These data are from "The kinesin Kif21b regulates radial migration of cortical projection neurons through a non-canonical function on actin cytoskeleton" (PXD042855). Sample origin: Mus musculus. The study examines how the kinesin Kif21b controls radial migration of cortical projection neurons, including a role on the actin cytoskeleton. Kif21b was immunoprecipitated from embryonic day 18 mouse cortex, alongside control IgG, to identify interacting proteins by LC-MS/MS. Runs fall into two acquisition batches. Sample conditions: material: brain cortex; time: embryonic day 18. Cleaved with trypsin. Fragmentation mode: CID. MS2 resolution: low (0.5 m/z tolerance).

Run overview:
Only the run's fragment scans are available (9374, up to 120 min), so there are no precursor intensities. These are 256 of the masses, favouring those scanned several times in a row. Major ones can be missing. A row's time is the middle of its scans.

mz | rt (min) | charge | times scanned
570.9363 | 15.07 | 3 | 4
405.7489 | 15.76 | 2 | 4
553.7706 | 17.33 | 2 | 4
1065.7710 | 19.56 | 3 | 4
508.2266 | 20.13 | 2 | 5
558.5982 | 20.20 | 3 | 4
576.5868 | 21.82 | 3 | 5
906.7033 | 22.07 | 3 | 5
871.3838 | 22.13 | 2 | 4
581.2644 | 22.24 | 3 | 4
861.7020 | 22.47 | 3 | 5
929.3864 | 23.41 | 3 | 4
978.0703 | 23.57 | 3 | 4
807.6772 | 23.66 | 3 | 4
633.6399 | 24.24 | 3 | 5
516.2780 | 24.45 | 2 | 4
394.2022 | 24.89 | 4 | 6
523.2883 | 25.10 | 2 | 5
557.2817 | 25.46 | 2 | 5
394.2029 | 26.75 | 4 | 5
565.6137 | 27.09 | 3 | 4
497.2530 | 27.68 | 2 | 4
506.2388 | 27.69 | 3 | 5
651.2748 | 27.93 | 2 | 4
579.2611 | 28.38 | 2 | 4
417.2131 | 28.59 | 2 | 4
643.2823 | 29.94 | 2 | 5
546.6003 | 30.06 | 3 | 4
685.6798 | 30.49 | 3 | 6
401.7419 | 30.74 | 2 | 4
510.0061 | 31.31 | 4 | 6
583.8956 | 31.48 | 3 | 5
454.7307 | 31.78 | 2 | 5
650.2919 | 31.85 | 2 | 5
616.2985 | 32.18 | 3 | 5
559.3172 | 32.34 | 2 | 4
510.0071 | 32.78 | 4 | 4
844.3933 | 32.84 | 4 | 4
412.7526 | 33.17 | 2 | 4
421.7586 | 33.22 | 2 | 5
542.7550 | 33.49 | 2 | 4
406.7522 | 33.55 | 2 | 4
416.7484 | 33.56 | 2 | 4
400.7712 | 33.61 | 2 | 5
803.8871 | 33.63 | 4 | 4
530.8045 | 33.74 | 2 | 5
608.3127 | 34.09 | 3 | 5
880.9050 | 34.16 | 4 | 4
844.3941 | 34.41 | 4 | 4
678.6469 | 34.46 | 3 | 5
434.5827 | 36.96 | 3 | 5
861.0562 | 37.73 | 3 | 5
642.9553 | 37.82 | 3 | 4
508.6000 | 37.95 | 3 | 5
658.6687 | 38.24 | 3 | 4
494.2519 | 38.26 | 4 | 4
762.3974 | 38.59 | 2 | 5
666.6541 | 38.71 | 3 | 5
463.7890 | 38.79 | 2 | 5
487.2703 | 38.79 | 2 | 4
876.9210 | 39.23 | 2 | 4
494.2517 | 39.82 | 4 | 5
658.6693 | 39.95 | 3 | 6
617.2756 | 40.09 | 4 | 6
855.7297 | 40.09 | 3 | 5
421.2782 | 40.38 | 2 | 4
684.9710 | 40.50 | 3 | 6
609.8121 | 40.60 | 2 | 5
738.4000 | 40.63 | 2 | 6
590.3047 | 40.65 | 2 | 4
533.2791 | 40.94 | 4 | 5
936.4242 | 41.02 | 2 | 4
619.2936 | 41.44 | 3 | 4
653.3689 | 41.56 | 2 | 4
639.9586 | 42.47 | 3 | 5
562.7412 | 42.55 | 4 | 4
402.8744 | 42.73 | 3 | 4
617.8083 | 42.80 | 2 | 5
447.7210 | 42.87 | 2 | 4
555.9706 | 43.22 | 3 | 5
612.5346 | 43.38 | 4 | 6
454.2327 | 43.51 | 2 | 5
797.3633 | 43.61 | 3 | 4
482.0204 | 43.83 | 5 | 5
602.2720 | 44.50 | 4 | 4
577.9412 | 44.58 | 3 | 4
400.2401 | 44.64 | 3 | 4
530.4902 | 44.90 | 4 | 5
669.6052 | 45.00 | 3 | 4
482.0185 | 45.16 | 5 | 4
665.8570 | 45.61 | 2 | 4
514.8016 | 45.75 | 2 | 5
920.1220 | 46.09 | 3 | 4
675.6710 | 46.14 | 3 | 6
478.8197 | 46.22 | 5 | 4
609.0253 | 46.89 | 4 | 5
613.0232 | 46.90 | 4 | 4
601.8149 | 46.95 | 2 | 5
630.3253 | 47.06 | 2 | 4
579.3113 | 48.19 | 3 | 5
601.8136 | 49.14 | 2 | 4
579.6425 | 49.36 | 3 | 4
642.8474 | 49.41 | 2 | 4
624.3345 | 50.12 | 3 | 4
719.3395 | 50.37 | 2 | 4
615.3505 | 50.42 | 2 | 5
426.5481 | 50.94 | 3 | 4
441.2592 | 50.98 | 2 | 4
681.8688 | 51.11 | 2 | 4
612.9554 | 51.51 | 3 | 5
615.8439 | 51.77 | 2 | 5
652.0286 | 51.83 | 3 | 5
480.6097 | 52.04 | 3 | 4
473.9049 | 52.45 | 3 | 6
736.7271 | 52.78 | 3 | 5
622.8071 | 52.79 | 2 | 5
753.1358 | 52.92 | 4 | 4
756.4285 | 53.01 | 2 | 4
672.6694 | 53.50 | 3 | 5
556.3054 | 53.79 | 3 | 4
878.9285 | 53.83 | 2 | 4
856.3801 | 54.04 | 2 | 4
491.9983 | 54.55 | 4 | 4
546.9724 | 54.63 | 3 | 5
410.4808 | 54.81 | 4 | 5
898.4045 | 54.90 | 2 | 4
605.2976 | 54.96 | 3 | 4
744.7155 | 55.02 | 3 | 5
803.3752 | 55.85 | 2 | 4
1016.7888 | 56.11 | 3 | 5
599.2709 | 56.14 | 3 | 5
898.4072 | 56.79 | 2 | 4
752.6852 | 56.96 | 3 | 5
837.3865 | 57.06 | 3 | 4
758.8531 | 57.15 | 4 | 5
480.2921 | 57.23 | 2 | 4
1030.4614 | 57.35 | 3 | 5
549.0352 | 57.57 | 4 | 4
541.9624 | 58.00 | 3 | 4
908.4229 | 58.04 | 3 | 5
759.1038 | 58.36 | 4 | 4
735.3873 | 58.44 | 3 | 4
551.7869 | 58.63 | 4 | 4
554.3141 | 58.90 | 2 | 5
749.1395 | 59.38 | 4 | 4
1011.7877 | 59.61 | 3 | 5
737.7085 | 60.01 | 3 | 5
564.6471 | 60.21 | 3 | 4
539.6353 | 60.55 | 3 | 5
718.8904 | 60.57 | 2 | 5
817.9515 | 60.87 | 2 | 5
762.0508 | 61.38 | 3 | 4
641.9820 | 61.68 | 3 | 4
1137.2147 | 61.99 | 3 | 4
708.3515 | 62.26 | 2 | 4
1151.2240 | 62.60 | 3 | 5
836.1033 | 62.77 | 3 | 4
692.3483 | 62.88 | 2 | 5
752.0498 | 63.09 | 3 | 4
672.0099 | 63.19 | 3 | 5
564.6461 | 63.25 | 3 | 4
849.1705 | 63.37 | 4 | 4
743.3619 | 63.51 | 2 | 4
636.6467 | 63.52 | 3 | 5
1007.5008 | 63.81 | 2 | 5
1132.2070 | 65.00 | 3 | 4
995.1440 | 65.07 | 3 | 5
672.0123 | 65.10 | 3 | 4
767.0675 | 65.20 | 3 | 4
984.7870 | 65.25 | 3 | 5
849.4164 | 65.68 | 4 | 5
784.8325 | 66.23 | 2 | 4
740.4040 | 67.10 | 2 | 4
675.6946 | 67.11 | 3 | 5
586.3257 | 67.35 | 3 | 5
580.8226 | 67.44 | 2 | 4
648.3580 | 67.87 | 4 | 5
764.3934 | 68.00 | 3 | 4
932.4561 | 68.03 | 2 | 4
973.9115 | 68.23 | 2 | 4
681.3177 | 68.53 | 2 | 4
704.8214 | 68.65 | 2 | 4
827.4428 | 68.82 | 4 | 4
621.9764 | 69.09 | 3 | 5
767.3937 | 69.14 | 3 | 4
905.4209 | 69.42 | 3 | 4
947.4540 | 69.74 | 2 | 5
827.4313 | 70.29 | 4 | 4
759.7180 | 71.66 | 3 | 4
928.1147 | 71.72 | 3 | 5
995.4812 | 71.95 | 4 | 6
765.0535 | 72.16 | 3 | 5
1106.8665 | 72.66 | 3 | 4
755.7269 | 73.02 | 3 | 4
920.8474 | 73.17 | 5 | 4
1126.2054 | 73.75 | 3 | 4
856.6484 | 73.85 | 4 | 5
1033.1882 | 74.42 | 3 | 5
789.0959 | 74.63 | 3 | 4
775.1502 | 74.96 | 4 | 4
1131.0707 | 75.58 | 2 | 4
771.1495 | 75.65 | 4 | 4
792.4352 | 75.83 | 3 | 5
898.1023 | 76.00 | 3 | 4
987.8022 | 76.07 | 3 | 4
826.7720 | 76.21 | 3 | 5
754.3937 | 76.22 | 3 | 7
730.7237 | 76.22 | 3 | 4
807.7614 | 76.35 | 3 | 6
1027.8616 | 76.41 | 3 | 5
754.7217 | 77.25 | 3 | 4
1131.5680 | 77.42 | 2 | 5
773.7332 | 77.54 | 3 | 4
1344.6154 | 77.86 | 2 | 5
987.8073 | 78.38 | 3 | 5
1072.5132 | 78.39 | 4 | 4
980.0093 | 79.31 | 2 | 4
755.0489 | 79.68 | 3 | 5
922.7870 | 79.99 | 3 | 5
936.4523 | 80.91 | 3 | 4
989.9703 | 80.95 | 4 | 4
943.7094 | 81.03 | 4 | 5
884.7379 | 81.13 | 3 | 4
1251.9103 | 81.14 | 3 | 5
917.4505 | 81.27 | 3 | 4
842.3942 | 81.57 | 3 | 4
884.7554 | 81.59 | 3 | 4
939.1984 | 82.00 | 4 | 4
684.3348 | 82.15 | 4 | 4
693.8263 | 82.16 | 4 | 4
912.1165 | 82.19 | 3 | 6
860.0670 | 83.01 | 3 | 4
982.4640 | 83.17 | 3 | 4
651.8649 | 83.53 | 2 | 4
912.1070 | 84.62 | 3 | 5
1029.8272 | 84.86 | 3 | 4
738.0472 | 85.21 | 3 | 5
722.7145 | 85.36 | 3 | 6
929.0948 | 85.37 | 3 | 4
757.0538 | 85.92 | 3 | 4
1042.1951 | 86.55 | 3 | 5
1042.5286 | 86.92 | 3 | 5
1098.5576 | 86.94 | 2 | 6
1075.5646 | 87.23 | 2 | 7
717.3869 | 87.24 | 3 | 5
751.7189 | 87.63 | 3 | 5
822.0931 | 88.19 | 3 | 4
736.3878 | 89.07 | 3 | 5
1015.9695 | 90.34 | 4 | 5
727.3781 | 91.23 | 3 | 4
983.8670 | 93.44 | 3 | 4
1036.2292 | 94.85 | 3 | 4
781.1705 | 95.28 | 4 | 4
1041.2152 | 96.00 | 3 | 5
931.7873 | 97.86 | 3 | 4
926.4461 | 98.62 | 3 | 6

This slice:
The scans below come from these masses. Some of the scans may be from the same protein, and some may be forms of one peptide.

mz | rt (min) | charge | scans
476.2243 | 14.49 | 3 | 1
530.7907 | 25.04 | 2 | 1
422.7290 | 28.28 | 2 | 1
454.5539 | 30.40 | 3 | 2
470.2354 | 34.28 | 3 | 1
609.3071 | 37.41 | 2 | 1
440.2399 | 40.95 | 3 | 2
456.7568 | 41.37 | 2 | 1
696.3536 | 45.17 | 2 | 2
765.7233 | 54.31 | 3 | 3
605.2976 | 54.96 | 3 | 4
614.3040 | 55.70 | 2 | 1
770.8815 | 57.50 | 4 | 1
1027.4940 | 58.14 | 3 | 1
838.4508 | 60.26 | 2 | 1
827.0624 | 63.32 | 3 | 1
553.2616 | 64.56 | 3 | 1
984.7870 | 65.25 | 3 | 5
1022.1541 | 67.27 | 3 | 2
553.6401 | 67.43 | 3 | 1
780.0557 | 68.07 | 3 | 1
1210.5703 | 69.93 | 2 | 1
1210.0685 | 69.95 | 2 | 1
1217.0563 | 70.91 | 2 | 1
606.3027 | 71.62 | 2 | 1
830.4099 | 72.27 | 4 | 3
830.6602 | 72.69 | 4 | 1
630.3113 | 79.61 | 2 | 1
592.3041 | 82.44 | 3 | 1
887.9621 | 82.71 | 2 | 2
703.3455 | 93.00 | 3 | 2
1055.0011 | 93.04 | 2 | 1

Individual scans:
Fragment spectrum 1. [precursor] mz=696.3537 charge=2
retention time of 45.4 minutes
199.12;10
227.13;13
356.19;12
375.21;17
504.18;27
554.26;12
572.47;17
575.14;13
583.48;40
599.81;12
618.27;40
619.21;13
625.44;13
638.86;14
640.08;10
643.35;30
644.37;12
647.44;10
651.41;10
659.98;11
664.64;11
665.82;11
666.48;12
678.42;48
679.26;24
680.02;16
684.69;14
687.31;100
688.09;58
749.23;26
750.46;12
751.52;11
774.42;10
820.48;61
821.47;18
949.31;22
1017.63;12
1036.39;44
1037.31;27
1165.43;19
Leading candidate: LLESEAMNESLR (99%)
Source protein: Kinesin-like protein KIF21B (Kif21b, Q9QXL1)
Annotated peaks:
ion	m/z
a2	199.12
b2	227.13
b3	356.19
y3	375.21
y4	504.18
b5-H2O	554.26
b5	572.47
y10^2+	583.48
y5	618.27
y5 M+1	619.21
b6	643.35
b6 M+1	644.37
p-H2O^2+	687.31
y6	749.23
b7	774.42
y7	820.48
y7 M+1	821.47
y8	949.31
b9	1017.63
y9	1036.39
y9 M+1	1037.31
y10	1165.43

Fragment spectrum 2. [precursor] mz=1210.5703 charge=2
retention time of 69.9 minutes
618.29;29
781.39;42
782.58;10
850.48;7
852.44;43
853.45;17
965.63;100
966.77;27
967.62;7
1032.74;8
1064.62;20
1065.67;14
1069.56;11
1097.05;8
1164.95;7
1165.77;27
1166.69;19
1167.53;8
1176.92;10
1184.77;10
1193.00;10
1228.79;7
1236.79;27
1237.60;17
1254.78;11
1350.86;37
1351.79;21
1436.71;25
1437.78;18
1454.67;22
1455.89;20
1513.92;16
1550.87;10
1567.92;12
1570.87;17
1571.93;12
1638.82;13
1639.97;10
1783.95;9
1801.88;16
Leading candidate: LIEGC[+57.0215]FEGYNATVLAYGQTGAGK with an M+1 precursor (90%)
Source protein: Kinesin-like protein KIF21B (Kif21b, Q9QXL1)
Annotated peaks:
ion	m/z
y7	618.29
y8	781.39
y8 M+1	782.58
y17^2+	850.48
y9	852.44
y9 M+1	853.45
y10	965.63
y10 M+1	966.77
y20^2+	1032.74
y11	1064.62
y11 M+1	1065.67
b9	1069.56
y21^2+	1097.05
y12	1165.77
y13	1236.79
b11	1254.78
y14	1350.86
y14 M+1	1351.79
b13-H2O	1436.71
b13	1454.67
y15	1513.92
b14-NH3	1550.87
b14	1567.92
y16	1570.87
y16 M+1	1571.93
b15	1638.82
b15 M+1	1639.97
b16-H2O	1783.95
b16	1801.88

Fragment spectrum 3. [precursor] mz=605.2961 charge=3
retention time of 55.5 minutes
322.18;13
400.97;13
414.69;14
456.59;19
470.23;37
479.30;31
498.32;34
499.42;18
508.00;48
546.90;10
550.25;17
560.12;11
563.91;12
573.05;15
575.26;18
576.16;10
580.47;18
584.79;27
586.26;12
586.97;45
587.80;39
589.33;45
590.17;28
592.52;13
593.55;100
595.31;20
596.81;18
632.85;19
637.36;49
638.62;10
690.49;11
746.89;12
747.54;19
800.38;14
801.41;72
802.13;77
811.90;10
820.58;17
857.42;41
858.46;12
Leading candidate: RVIGEDGTEGYSDLFR (99%)
Source protein: Kinesin-like protein KIF21B (Kif21b, Q9QXL1)
Annotated peaks:
ion	m/z
y2	322.18
y6^2+	400.97
b8^2+	414.69
b9^2+	479.30
b10^2+	508.00
y4	550.25
y10^2+	573.05
b11-H2O^2+	580.47
b11^2+	589.33
b12^2+	632.85
y5	637.36
b13^2+	690.49
b14^2+	746.89
y6	800.38
b15^2+ or y15-H2O^2+	820.58
y7	857.42
y7 M+1	858.46

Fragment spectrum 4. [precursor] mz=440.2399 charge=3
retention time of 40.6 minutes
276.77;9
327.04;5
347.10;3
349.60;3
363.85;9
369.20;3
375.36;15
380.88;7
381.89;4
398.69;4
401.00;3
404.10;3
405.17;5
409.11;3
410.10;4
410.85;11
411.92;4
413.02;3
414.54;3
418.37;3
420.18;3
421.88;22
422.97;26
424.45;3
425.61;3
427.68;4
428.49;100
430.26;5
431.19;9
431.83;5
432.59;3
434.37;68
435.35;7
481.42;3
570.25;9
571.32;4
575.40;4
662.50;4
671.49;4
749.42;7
Leading candidate: HIFTASSDLTVK (99%)
Source protein: a variant or close relative of Kinesin-like protein KIF21B (Kif21b, Q9QXL1)
Annotated peaks:
ion	m/z
b5-H2O^2+	276.77
b7-H2O^2+	363.85
y7^2+	375.36
y8^2+	410.85
b8^2+	430.26
p-H2O^3+	434.37
b5	570.25
b5 M+1	571.32
y5	575.40
y6	662.50
y7	749.42

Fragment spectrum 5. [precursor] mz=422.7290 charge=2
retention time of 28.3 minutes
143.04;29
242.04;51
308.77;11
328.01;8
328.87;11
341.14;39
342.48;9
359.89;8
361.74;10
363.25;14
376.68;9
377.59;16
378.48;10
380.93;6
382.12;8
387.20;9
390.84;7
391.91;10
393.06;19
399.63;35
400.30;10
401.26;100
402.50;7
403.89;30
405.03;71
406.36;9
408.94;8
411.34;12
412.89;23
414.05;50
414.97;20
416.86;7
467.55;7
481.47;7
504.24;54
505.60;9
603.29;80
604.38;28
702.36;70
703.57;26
Leading candidate: [+43.0058]-VVVNQDK (80%); or something else (20%)
Source protein: Kinesin-like protein KIF21B (Kif21b, Q9QXL1), if the peptide is right
Annotated peaks:
ion	m/z
b1	143.04
b2	242.04
b3	341.14
p-H2O^2+	414.05
y4	504.24
y5	603.29
y5 M+1	604.38
y6	702.36

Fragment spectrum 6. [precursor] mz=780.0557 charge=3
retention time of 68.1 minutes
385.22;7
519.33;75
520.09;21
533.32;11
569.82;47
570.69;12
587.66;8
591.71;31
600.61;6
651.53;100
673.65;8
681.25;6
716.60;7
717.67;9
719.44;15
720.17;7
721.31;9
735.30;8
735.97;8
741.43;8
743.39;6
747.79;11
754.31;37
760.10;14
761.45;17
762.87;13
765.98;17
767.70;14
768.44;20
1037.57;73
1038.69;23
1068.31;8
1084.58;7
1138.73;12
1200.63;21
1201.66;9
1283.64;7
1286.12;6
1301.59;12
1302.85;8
Leading candidate: [+43.0058]-IEGC[+57.0215]HIC[+57.0215]TSVTPGEPQVLLGK (30%); or something else (70%)
Source protein: Kinesin-like protein KIF21B (Kif21b, Q9QXL1), if the peptide is right
Annotated peaks:
ion	m/z
y10^2+	519.33
y11^2+	569.82
b10-H2O^2+	591.71
b10^2+	600.61
b11^2+	651.53
b13-H2O^2+	719.44
b6-H2O	735.30
y7	754.31
y10	1037.57
y10 M+1	1038.69
b19^2+	1068.31
y11	1138.73
b10	1200.63
b10 M+1	1201.66
b11-H2O	1283.64
b11	1301.59

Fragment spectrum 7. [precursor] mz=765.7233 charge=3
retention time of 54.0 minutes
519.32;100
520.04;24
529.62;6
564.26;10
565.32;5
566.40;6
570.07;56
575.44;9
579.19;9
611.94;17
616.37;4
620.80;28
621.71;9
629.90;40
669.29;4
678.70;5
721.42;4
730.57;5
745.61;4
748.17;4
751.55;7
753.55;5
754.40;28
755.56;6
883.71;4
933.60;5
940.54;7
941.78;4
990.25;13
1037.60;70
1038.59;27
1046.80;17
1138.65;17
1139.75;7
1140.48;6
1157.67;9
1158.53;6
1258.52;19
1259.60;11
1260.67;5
Leading candidate: IEGC[+57.0215]HIC[+57.0215]TSVTPGEPQVLLGK (90%)
Source protein: Kinesin-like protein KIF21B (Kif21b, Q9QXL1)
Annotated peaks:
ion	m/z
y10^2+	519.32
y11^2+	570.07
b5-H2O or b10^2+	579.19
b11-H2O^2+	620.80
b11^2+	629.90
b12-H2O^2+	669.29
y7	754.40
y7 M+1	755.56
b17^2+	933.60
y9	940.54
b18^2+	990.25
y10	1037.60
y10 M+1	1038.59
b19^2+	1046.80
y11	1138.65
y11 M+1	1139.75
b11	1258.52
b11 M+1	1259.60

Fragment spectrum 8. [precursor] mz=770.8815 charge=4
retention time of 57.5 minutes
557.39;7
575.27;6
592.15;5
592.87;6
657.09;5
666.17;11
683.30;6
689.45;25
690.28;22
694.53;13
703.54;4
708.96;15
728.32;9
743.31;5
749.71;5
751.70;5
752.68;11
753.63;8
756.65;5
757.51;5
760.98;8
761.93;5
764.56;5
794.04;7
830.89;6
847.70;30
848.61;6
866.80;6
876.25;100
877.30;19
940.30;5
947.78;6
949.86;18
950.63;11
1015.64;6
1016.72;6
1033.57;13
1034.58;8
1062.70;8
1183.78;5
Leading candidate: NPYSLGASPAGPAFGGSPATSM[+15.9949]EDASEVIRK (30%); or NPYSLGASPAGPAFGGSP[+15.9949]ATSMEDASEVIRK (10%); or something else (60%)
Source protein: Kinesin-like protein KIF21B (Kif21b, Q9QXL1), if the peptide is right
Annotated peaks under the best match:
ion	m/z
b5	575.27
y20^3+	689.45
b15^2+	694.53
y16^2+	847.70
y17^2+	876.25
y18^2+	949.86
b11	1015.64
y20^2+	1033.57

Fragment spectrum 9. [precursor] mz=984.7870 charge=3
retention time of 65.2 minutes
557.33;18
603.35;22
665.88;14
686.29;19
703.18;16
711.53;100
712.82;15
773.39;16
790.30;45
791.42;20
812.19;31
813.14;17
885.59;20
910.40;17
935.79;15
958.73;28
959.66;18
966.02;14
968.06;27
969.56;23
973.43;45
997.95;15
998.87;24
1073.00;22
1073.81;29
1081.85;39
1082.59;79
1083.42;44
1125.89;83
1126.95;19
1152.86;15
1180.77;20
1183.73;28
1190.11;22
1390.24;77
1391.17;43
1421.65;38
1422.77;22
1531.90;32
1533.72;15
Leading candidate: NPYSLGASPAGPAFGGSPATSM[+15.9949]EDASEVIR (90%)
Source protein: Kinesin-like protein KIF21B (Kif21b, Q9QXL1)
Annotated peaks:
ion	m/z
b5-H2O	557.33
y5	603.35
b7-NH3	686.29
y13^2+	711.53
b8-NH3	773.39
b8	790.30
b8 M+1	791.42
y16^2+	812.19
y17^2+	885.59
b21-H2O^2+	935.79
b10	958.73
b10 M+1	959.66
y19^2+	969.56
y20^2+	997.95
y22^2+	1081.85
y23^2+	1125.89
y25-H2O^2+	1180.77
b13	1183.73
y13	1421.65
y13 M+1	1422.77
b17	1531.90

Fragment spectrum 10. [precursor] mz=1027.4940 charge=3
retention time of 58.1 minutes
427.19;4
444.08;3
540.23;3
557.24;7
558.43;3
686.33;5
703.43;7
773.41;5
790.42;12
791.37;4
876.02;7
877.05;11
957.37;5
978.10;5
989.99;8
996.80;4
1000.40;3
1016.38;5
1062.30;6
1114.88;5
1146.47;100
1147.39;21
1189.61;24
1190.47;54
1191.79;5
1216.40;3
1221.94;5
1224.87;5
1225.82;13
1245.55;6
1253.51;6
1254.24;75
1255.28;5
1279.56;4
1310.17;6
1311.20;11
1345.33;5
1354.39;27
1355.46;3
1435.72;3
Compared with scan 9, the neutral mass is about 128.12 Da heavier. The peaks in common include scan 9's b8. Shifted by that mass, divided by the ion's charge: that scan's y16^2+ to 876.02 (y17^2+ here), y20^2+ to 1062.30 (y21^2+ here), y23^2+ to 1189.61 (y24^2+ here).
Leading candidate: NPYSLGASPAGPAFGGSPATSM[+15.9949]EDASEVIRK (60%); or something else (40%)
Source protein: Kinesin-like protein KIF21B (Kif21b, Q9QXL1), if the peptide is right
Annotated peaks:
ion	m/z
b5-H2O	557.24
b5-H2O M+1	558.43
b7-NH3	686.33
b7	703.43
b8-NH3	773.41
b8	790.42
b8 M+1	791.37
y17^2+	876.02
y29^3+	957.37
y21^2+	1062.30
y23^2+	1146.47
y24^2+	1189.61
y26^2+	1253.51
y27^2+	1310.17

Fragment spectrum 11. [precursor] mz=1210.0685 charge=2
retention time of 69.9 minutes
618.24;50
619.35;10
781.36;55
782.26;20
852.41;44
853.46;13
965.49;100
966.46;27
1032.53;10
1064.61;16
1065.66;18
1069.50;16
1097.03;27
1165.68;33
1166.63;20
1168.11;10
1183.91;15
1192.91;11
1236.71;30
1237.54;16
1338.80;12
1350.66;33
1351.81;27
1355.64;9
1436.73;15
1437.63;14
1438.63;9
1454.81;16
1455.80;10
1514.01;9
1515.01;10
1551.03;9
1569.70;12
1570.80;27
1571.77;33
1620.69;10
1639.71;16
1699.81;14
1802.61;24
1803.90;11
Leading candidate: LIEGC[+57.0215]FEGYNATVLAYGQTGAGK (99%)
Source protein: Kinesin-like protein KIF21B (Kif21b, Q9QXL1)
Annotated peaks:
ion	m/z
y7	618.24
y7 M+1	619.35
y8	781.36
y8 M+1	782.26
y9	852.41
y9 M+1	853.46
y10	965.49
y10 M+1	966.46
y20^2+	1032.53
y11	1064.61
b9	1069.50
y21^2+	1097.03
y12	1165.68
y12 M+1	1166.63
y13	1236.71
y14	1350.66
y14 M+1	1351.81
b12	1355.64
b13-H2O	1436.73
b13	1454.81
b13 M+1	1455.80
y16	1570.80
y16 M+1	1571.77
b15-H2O	1620.69
y17	1699.81

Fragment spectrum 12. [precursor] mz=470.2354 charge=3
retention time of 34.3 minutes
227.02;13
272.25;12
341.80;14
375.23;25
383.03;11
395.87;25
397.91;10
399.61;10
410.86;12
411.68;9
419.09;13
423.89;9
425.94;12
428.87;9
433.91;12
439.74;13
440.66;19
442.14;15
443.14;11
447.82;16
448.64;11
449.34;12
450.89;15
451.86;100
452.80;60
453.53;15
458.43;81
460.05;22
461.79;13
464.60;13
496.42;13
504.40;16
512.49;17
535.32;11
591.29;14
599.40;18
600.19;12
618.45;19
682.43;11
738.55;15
Leading candidate: LLESEAM[+15.9949]NESLR with an M+1 precursor (90%)
Source protein: Kinesin-like protein KIF21B (Kif21b, Q9QXL1)
Annotated peaks:
ion	m/z
y3	375.23
b7^2+	395.87
y7^2+	419.09
y4	504.40
y10^2+	591.29
y5	618.45

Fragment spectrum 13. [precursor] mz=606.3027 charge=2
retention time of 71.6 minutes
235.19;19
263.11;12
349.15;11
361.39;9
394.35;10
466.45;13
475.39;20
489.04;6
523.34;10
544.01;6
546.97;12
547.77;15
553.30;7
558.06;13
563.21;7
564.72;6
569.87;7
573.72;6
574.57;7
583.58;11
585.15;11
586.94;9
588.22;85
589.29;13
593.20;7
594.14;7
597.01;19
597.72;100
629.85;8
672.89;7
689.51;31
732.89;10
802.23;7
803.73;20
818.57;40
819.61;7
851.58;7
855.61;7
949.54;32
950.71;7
Leading candidate: DFMETLNTLK (99%)
Source protein: Kinesin-like protein KIF21B (Kif21b, Q9QXL1) (or a close relative)
Annotated peaks:
ion	m/z
a2	235.19
b2	263.11
y3	361.39
b3	394.35
y8-H2O^2+	466.45
y4	475.39
b4	523.34
y5	588.22
y5 M+1	589.29
p-H2O^2+	597.72
y6	689.51
y7	818.57
y7 M+1	819.61
b7	851.58
y8	949.54
y8 M+1	950.71

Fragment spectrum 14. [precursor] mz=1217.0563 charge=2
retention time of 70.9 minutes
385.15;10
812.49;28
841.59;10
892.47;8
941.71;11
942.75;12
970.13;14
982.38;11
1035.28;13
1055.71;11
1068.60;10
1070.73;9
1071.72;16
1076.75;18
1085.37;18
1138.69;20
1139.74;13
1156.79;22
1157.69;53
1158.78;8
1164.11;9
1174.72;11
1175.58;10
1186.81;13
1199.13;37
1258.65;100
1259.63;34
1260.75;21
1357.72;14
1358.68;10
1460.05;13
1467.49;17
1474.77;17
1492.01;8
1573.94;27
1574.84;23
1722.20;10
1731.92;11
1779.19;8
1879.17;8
Leading candidate: TYTMGTGFDTVTSEEEQGIIPR with an M+1 precursor (45%); or TYTMGTGFDTVTSEEEQ[+0.9840]GIIPR (5%); or something else (50%)
Source protein: Kinesin-like protein KIF21B (Kif21b, Q9QXL1), if the peptide is right
Annotated peaks under the best match:
ion	m/z
y3	385.15
y7	812.49
b8-H2O	841.59
y8	941.71
y9	1070.73
y10	1157.69
y10 M+1	1158.78
b11	1174.72
y11	1258.65
y11 M+1	1259.63
y12	1357.72
y12 M+1	1358.68
y14	1573.94
y14 M+1	1574.84
b16-H2O	1731.92
y17	1879.17

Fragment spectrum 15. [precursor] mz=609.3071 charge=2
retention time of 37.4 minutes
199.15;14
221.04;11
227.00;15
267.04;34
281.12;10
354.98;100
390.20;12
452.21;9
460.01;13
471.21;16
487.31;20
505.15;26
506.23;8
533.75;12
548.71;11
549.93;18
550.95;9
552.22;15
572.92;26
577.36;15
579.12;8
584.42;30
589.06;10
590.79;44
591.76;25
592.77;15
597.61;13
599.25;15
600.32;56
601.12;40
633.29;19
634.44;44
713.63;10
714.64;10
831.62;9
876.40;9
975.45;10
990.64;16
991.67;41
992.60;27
Leading candidate: LIDELEN[+0.9840]SQR (90%); or LIDELENSQ[+0.9840]R (10%)
Source protein: Kinesin-like protein KIF21B (Kif21b, Q9QXL1)
Annotated peaks under the best match:
ion	m/z
a2	199.15
b2	227.00
y3	390.20
b4	471.21
y4-H2O or y8-H2O^2+	487.31
y4	505.15
y4 M+1	506.23
b5	584.42
p-H2O^2+	600.32
y5	634.44
y7	876.40
y8	991.67
y8 M+1	992.60

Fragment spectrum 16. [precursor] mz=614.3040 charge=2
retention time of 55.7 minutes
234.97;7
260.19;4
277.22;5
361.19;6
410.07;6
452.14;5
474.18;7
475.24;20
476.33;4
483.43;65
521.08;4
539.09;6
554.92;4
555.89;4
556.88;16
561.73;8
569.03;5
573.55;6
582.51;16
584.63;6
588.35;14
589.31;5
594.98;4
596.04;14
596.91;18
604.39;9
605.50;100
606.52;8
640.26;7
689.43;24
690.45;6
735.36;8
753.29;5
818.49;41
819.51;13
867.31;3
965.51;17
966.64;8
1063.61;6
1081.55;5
Against scan 13, this peptide measures about 16.00 Da heavier. Recurring here: scan 13's y3, y4, y5, y6 and y7. Moved by the same mass: scan 13's b3 to 410.07, b4 to 539.09, b7 to 867.31, y8 to 965.51.
Leading candidate: DFM[+15.9949]ETLNTLK (99%)
Source protein: Kinesin-like protein KIF21B (Kif21b, Q9QXL1) (or a close relative)
Annotated peaks:
ion	m/z
a2	234.97
y2	260.19
y3	361.19
b3	410.07
y4	475.24
y4 M+1	476.33
y8^2+	483.43
b4-H2O	521.08
b4	539.09
y9^2+	556.88
y5	588.35
y5 M+1	589.31
p-H2O^2+	605.50
b5	640.26
y6	689.43
y6 M+1	690.45
b6-H2O	735.36
b6	753.29
y7	818.49
y7 M+1	819.51
b7	867.31
y8	965.51
y8 M+1	966.64
b9-H2O	1063.61
b9	1081.55

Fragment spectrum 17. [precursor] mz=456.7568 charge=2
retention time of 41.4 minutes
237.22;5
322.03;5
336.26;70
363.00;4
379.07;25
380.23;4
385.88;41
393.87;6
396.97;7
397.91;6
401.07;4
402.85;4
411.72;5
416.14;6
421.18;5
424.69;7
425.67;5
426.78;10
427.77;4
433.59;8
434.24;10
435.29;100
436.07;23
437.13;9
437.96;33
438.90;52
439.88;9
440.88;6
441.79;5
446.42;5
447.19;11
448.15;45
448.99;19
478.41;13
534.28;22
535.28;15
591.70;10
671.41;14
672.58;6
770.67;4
Leading candidate: [+43.0058]-VVHVPYR (85%); or something else (15%)
Source protein: Kinesin-like protein KIF21B (Kif21b, Q9QXL1)
Annotated peaks:
ion	m/z
y5^2+	336.26
b3	379.07
b3 M+1	380.23
y6^2+	385.88
y3	435.29
p-H2O^2+	448.15
b4	478.41
y4	534.28
y5	671.41
y5 M+1	672.58

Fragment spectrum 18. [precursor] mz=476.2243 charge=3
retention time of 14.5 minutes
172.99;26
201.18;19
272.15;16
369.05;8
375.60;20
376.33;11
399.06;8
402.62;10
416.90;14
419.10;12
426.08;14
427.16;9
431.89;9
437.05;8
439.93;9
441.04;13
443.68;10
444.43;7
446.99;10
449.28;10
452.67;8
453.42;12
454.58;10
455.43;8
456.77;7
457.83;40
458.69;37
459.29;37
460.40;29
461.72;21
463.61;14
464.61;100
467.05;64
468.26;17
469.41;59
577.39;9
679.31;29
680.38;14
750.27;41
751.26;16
Leading candidate: TTASTQM[+15.9949]NVQSSR (60%); or something else (40%)
Source protein: Kinesin-like protein KIF21B (Kif21b, Q9QXL1) (or a close relative), if the peptide is right
Annotated peaks:
ion	m/z
b7^2+	369.05
y7^2+	419.10
b8^2+	426.08
b9-H2O^2+	467.05
y10^2+	577.39

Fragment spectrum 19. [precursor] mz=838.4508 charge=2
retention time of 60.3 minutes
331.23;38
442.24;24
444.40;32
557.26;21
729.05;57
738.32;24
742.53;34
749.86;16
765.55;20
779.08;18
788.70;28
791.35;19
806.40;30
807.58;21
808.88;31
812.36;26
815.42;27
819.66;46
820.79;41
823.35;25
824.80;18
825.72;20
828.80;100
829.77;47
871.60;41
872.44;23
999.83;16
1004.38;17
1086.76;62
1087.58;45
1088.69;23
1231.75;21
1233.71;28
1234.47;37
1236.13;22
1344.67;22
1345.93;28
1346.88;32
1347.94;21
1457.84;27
Leading candidate: VTQLM[+15.9949]SQEANLLLAK with an M+1 precursor (90%)
Source protein: Kinesin-like protein KIF21B (Kif21b, Q9QXL1)
Annotated peaks:
ion	m/z
y3	331.23
b4	442.24
y4	444.40
y13^2+	738.32
y7	742.53
y14^2+	788.70
p-H2O^2+	828.80
y8	871.60
y8 M+1	872.44
y9	999.83
y10	1086.76
y10 M+1	1087.58
b11	1231.75
y11	1233.71
b12	1344.67
y12	1346.88
y12 M+1	1347.94
b13	1457.84

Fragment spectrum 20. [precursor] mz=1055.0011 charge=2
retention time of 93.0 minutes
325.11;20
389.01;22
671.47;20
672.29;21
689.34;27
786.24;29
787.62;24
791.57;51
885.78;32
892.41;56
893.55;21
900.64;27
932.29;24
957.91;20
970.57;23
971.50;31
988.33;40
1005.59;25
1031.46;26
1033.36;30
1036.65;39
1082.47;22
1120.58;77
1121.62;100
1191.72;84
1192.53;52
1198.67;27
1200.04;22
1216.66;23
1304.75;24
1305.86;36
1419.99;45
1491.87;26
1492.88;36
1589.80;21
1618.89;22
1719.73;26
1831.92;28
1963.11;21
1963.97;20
Leading candidate: EVNFQADLADLTC[+57.0215]EIEIK with an M+1 precursor (90%)
Source protein: Kinesin-like protein KIF21B (Kif21b, Q9QXL1)
Annotated peaks:
ion	m/z
b3-H2O	325.11
y3	389.01
b6-H2O	671.47
b6-NH3	672.29
b6	689.34
b7-H2O	786.24
y6	791.57
y7	892.41
y7 M+1	893.55
b8-NH3	900.64
b9-H2O	970.57
b9-NH3	971.50
b9	988.33
y8	1005.59
y9	1120.58
y10	1191.72
y10 M+1	1192.53
b11-H2O	1198.67
b11	1216.66
y11	1304.75
y12	1419.99
b14-NH3	1589.80
y14	1618.89
b15	1719.73
b16-NH3	1831.92

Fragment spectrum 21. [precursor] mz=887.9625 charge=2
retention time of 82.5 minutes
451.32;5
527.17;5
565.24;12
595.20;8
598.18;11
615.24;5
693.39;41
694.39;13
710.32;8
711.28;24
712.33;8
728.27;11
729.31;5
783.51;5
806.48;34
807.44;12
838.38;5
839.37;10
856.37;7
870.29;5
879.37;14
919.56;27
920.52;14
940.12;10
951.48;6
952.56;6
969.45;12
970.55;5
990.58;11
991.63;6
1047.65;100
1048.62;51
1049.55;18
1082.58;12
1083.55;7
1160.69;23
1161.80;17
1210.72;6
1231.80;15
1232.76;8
Leading candidate: AGDGNEAIGALIQNYIR (99%)
Source protein: Kinesin-like protein KIF21B (Kif21b, Q9QXL1)
Annotated peaks:
ion	m/z
y3	451.32
b6-NH3	527.17
y4	565.24
b7-NH3	598.18
b7	615.24
y5	693.39
y5 M+1	694.39
b8-H2O	710.32
b8-NH3	711.28
b8-NH3 M+1	712.33
b8	728.27
b8 M+1	729.31
y6	806.48
y6 M+1	807.44
b10-H2O	838.38
b10-NH3	839.37
b10	856.37
y7	919.56
y7 M+1	920.52
b11-H2O	951.48
b11	969.45
b11 M+1	970.55
y8	990.58
y8 M+1	991.63
y9	1047.65
y9 M+1	1048.62
b12	1082.58
b12 M+1	1083.55
y10	1160.69
y10 M+1	1161.80
b13	1210.72
y11	1231.80
y11 M+1	1232.76

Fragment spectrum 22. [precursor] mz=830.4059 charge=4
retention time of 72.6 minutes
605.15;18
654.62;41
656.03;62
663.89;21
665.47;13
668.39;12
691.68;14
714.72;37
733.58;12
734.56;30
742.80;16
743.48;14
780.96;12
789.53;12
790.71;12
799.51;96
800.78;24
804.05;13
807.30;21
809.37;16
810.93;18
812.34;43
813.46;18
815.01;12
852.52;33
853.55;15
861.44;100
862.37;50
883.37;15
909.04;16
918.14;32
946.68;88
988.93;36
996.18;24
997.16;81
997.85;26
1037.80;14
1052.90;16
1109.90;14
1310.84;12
Leading candidate: VC[+57.0215]AQPDLVNETVTGLPDGAAPTGTEYETLTAK (60%); or something else (40%)
Source protein: Kinesin-like protein KIF21B (Kif21b, Q9QXL1), if the peptide is right
Annotated peaks:
ion	m/z
y12^2+	656.03
y13^2+	691.68
y16-H2O^2+	804.05
y17^2+	861.44
b8	883.37
y18-H2O^2+	909.04
y18^2+	918.14
y19^2+	946.68
b20-H2O^2+	996.18
y20^2+	997.16
y12	1310.84

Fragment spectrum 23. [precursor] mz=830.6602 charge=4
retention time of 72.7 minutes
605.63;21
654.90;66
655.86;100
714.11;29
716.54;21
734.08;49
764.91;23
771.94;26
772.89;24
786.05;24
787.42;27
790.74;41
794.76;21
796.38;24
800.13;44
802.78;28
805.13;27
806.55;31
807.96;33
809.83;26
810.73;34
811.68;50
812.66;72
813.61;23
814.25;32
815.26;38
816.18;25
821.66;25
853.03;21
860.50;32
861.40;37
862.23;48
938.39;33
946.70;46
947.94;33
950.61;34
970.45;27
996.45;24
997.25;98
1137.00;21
Leading candidate: VC[+57.0215]AQPDLVNETVTGLPDGAAPTGTEYETLTAK with an M+1 precursor (20%); or VC[+57.0215]AQ[+0.9840]PDLVNETVTGLPDGAAPTGTEYETLTAK (15%); or VC[+57.0215]AQPDLVN[+0.9840]ETVTGLPDGAAPTGTEYETLTAK (15%); or something else (50%)
Source protein: Kinesin-like protein KIF21B (Kif21b, Q9QXL1), if the peptide is right
Annotated peaks under the best match:
ion	m/z
y17^2+	861.40
y19^2+	946.70
y20^2+	997.25

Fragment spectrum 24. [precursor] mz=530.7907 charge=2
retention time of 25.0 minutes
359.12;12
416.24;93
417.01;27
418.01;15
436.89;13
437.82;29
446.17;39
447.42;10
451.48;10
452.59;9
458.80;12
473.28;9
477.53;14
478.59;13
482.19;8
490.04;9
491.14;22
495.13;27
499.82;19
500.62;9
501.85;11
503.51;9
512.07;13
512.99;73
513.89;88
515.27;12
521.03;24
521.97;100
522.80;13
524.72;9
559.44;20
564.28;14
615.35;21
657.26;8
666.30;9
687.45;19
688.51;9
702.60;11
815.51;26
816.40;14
Leading candidate: [+57.0215]-TSQQISALR (80%); or something else (20%)
Source protein: Kinesin-like protein KIF21B (Kif21b, Q9QXL1), if the peptide is right
Annotated peaks:
ion	m/z
y4	446.17
p-H2O^2+	521.97
y5	559.44
b5	615.35
y6	687.45
y6 M+1	688.51
y7	815.51
y7 M+1	816.40

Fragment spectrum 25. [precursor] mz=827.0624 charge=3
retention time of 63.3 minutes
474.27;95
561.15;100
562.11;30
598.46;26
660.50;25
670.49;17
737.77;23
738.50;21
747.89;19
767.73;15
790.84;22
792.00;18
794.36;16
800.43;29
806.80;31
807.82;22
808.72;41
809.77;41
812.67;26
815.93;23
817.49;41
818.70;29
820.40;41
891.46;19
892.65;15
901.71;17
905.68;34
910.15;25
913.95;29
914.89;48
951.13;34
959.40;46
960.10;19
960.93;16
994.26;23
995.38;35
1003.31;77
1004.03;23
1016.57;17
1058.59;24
Leading candidate: LLQDSLGGNSQTIM[+15.9949]IAC[+57.0215]VSPSDR with an M+1 precursor (85%); or something else (15%)
Source protein: Kinesin-like protein KIF21B (Kif21b, Q9QXL1) (or a close relative)
Annotated peaks:
ion	m/z
y4	474.27
y5	561.15
y5 M+1	562.11
y6	660.50
b6	670.49
b14^2+	737.77
y14^2+	790.84
b15^2+	794.36
y7	820.40
y8	891.46
b17^2+	910.15
b18^2+	959.40
b19-H2O^2+	994.26
b19^2+	1003.31

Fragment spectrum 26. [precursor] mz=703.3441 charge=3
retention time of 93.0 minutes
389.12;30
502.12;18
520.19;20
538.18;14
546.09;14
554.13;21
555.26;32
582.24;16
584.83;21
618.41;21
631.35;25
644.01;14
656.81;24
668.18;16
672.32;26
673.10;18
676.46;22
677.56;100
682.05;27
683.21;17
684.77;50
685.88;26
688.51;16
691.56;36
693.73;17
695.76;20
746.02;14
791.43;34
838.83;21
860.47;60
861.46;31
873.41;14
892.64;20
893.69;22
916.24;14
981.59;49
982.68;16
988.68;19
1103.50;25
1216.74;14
Leading candidate: EVNFQADLADLTC[+57.0215]EIEIK (90%)
Source protein: Kinesin-like protein KIF21B (Kif21b, Q9QXL1)
Annotated peaks:
ion	m/z
y3	389.12
y4	502.12
b5	618.41
y5	631.35
y11-H2O^2+	644.01
b6-NH3	672.32
y13^2+	746.02
y6	791.43
b15^2+	860.47
y7	892.64
b16-H2O^2+	916.24
b17^2+	981.59
b9 or y8-NH3	988.68
b10	1103.50
b11	1216.74

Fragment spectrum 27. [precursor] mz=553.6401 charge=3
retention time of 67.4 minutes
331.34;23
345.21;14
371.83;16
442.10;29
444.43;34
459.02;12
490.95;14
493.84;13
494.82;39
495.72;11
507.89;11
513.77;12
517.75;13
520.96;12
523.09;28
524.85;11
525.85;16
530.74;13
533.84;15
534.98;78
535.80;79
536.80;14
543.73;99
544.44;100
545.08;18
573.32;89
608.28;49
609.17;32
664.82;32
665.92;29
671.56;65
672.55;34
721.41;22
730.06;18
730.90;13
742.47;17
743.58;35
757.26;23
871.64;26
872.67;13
Leading candidate: VTQLMSQEANLLLAK (99%)
Source protein: Kinesin-like protein KIF21B (Kif21b, Q9QXL1)
Annotated peaks:
ion	m/z
y3	331.34
y7^2+	371.83
y4	444.43
b9^2+	494.82
y10^2+	543.73
b5	573.32
b11^2+	608.28
b12^2+	664.82
y6	671.56
y6 M+1	672.55
y13^2+	730.06
y7	742.47
b14^2+	757.26
y8	871.64
y8 M+1	872.67

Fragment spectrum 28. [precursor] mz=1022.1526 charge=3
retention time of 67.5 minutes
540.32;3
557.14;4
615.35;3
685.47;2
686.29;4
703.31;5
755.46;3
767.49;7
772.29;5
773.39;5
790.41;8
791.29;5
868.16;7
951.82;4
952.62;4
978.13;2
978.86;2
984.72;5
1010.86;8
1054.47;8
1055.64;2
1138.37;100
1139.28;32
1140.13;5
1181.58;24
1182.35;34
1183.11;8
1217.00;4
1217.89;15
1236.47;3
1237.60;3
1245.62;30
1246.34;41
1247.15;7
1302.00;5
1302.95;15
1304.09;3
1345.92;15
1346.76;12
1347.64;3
Relative to scan 9, this peptide measures about 112.10 Da heavier. Recurring here: that scan's b8. Shifted by that mass, divided by the ion's charge: that scan's y13^2+ to 767.49 (y14^2+ here), y16^2+ to 868.16 (y17^2+ here), y20^2+ to 1054.47 (y21^2+ here), y22^2+ to 1138.37 (y23^2+ here), y23^2+ to 1181.58 (y24^2+ here).
Leading candidate: NPYSLGASPAGPAFGGSPATSMEDASEVIRK (90%)
Source protein: Kinesin-like protein KIF21B (Kif21b, Q9QXL1)
Annotated peaks:
ion	m/z
b6-NH3	615.35
b7-NH3	686.29
b7	703.31
y14^2+	767.49
b8-H2O	772.29
b8	790.41
b8 M+1	791.29
y17^2+	868.16
y21^2+	1054.47
y23^2+	1138.37
y24^2+	1181.58
y25^2+	1217.00
y26^2+	1245.62
y28^2+	1345.92

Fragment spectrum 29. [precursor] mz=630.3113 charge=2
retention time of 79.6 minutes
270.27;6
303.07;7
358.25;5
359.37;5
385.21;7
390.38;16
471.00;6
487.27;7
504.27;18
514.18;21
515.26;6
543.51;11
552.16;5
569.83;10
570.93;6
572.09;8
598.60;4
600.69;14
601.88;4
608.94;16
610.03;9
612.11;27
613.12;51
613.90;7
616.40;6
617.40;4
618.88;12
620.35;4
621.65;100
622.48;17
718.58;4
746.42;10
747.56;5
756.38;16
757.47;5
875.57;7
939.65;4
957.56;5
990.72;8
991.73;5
Leading candidate: [+43.0058]-LIDELENSQR (90%)
Source protein: Kinesin-like protein KIF21B (Kif21b, Q9QXL1)
Annotated peaks:
ion	m/z
b2	270.27
y2	303.07
b3	385.21
y3	390.38
y4	504.27
b4	514.18
b4 M+1	515.26
y9-H2O^2+	543.51
y5-NH3	616.40
p-H2O^2+	621.65
y6	746.42
y6 M+1	747.56
b6	756.38
b6 M+1	757.47
y7	875.57
b8-H2O	939.65
b8	957.56

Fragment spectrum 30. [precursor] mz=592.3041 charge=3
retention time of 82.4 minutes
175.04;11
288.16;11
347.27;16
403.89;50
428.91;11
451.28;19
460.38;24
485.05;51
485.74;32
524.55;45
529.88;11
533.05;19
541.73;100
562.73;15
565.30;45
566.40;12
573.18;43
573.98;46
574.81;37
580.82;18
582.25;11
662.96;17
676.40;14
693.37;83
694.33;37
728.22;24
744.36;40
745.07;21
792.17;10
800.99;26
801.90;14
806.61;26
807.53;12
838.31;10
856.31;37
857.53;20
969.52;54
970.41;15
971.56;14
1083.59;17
Same neutral mass as scan 21, at another charge and at about the same time. Recurring here: scan 21's b8, b10, b11, y3, y4 and y5.
Leading candidate: AGDGNEAIGALIQNYIR (99%)
Source protein: Kinesin-like protein KIF21B (Kif21b, Q9QXL1)
Annotated peaks:
ion	m/z
y1	175.04
y2	288.16
y5^2+	347.27
y6^2+	403.89
b10^2+	428.91
y3	451.28
y7^2+	460.38
b11^2+	485.05
y9^2+	524.55
b12-H2O^2+	533.05
b12^2+	541.73
y4	565.30
y4 M+1	566.40
y10^2+	580.82
b14^2+	662.96
y5-NH3	676.40
y5	693.37
y5 M+1	694.33
b8	728.22
b15^2+	744.36
b16-H2O^2+	792.17
b16^2+	800.99
b10	856.31
b11	969.52
b11 M+1	970.41

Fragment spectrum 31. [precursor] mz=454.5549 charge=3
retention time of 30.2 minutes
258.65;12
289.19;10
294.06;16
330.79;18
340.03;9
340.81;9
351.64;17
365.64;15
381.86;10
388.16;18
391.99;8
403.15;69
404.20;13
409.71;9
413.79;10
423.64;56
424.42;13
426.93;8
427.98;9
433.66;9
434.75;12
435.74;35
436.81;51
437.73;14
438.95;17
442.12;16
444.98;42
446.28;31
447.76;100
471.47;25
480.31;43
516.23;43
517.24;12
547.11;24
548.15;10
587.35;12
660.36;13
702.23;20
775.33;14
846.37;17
Leading candidate: AM[+15.9949]QEAIDAINNR (99%)
Source protein: Kinesin-like protein KIF21B (Kif21b, Q9QXL1)
Annotated peaks:
ion	m/z
y4^2+	258.65
y2	289.19
b6^2+	330.79
y6^2+	351.64
b7^2+	388.16
y3	403.15
y3 M+1	404.20
b8^2+	423.64
b9^2+	480.31
y4	516.23
y4 M+1	517.24
b5	547.11
b5 M+1	548.15
y5	587.35
b6	660.36
y6	702.23
b7	775.33
b8	846.37

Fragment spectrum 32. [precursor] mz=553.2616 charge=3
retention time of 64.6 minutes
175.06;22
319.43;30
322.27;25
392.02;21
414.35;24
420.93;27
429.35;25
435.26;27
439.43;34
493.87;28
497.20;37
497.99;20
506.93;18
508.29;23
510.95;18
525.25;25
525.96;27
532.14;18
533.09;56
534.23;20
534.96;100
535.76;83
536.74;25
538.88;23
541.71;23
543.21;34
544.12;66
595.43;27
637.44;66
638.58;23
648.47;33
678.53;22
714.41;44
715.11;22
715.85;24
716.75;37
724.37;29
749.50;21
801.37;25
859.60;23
Leading candidate: VIGEDGTEGYSDLFR (99%)
Source protein: Kinesin-like protein KIF21B (Kif21b, Q9QXL1)
Annotated peaks:
ion	m/z
y1	175.06
y5^2+	319.43
y2	322.27
y7^2+	429.35
y3	435.26
y8^2+	493.87
y9^2+	544.12
y5	637.44
y5 M+1	638.58
b8	801.37

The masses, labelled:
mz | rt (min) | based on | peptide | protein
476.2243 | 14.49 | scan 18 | TTASTQM[+15.9949]NVQSSR (uncertain) | Kif21b (or a close relative), if the peptide is right
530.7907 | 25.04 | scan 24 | [+57.0215]-TSQQISALR (uncertain) | Kif21b, if the peptide is right
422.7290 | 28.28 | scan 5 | [+43.0058]-VVVNQDK (uncertain) | Kif21b, if the peptide is right
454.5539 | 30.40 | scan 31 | AM[+15.9949]QEAIDAINNR | Kif21b
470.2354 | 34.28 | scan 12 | LLESEAM[+15.9949]NESLR with an M+1 precursor | Kif21b
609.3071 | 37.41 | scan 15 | LIDELEN[+0.9840]SQR (site uncertain) | Kif21b
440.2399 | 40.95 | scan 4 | HIFTASSDLTVK | a variant or close relative of Kif21b
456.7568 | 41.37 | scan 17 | [+43.0058]-VVHVPYR | Kif21b
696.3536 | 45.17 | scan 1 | LLESEAMNESLR | Kif21b
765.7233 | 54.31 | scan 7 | IEGC[+57.0215]HIC[+57.0215]TSVTPGEPQVLLGK | Kif21b
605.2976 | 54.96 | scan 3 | RVIGEDGTEGYSDLFR | Kif21b
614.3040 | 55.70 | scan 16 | DFM[+15.9949]ETLNTLK | Kif21b (or a close relative)
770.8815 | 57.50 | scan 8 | NPYSLGASPAGPAFGGSPATSM[+15.9949]EDASEVIRK (only a guess) | Kif21b, if the peptide is right
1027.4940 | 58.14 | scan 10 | NPYSLGASPAGPAFGGSPATSM[+15.9949]EDASEVIRK (uncertain) | Kif21b, if the peptide is right
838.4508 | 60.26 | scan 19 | VTQLM[+15.9949]SQEANLLLAK with an M+1 precursor | Kif21b
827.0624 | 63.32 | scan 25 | LLQDSLGGNSQTIM[+15.9949]IAC[+57.0215]VSPSDR with an M+1 precursor | Kif21b (or a close relative)
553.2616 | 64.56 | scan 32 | VIGEDGTEGYSDLFR | Kif21b
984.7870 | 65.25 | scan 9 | NPYSLGASPAGPAFGGSPATSM[+15.9949]EDASEVIR | Kif21b
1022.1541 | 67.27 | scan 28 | NPYSLGASPAGPAFGGSPATSMEDASEVIRK | Kif21b
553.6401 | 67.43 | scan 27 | VTQLMSQEANLLLAK | Kif21b
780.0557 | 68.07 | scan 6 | [+43.0058]-IEGC[+57.0215]HIC[+57.0215]TSVTPGEPQVLLGK (only a guess) | Kif21b, if the peptide is right
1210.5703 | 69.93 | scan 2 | LIEGC[+57.0215]FEGYNATVLAYGQTGAGK with an M+1 precursor | Kif21b
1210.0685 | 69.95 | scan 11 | LIEGC[+57.0215]FEGYNATVLAYGQTGAGK | Kif21b
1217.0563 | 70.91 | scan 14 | TYTMGTGFDTVTSEEEQGIIPR with an M+1 precursor (only a guess) | Kif21b, if the peptide is right
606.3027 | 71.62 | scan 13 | DFMETLNTLK | Kif21b (or a close relative)
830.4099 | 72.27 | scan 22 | VC[+57.0215]AQPDLVNETVTGLPDGAAPTGTEYETLTAK (uncertain) | Kif21b, if the peptide is right
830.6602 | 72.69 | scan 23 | VC[+57.0215]AQPDLVNETVTGLPDGAAPTGTEYETLTAK with an M+1 precursor (only a guess) | Kif21b, if the peptide is right
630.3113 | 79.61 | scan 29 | [+43.0058]-LIDELENSQR | Kif21b
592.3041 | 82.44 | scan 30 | AGDGNEAIGALIQNYIR | Kif21b
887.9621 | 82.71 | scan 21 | AGDGNEAIGALIQNYIR | Kif21b
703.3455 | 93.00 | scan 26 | EVNFQADLADLTC[+57.0215]EIEIK | Kif21b
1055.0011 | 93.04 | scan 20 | EVNFQADLADLTC[+57.0215]EIEIK with an M+1 precursor | Kif21b

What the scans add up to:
- Scans 1, 2, 3, 4, 7, 9, 11, 12, 13, 15, 16, 17, 19, 20, 21, 25, 26, 27, 28, 29, 30, 31 and 32: 16 peptides of Kinesin-like protein KIF21B (Kif21b, Q9QXL1) or of its close relatives. Scans 5, 6, 8, 10, 14, 18, 22, 23 and 24 may belong here too.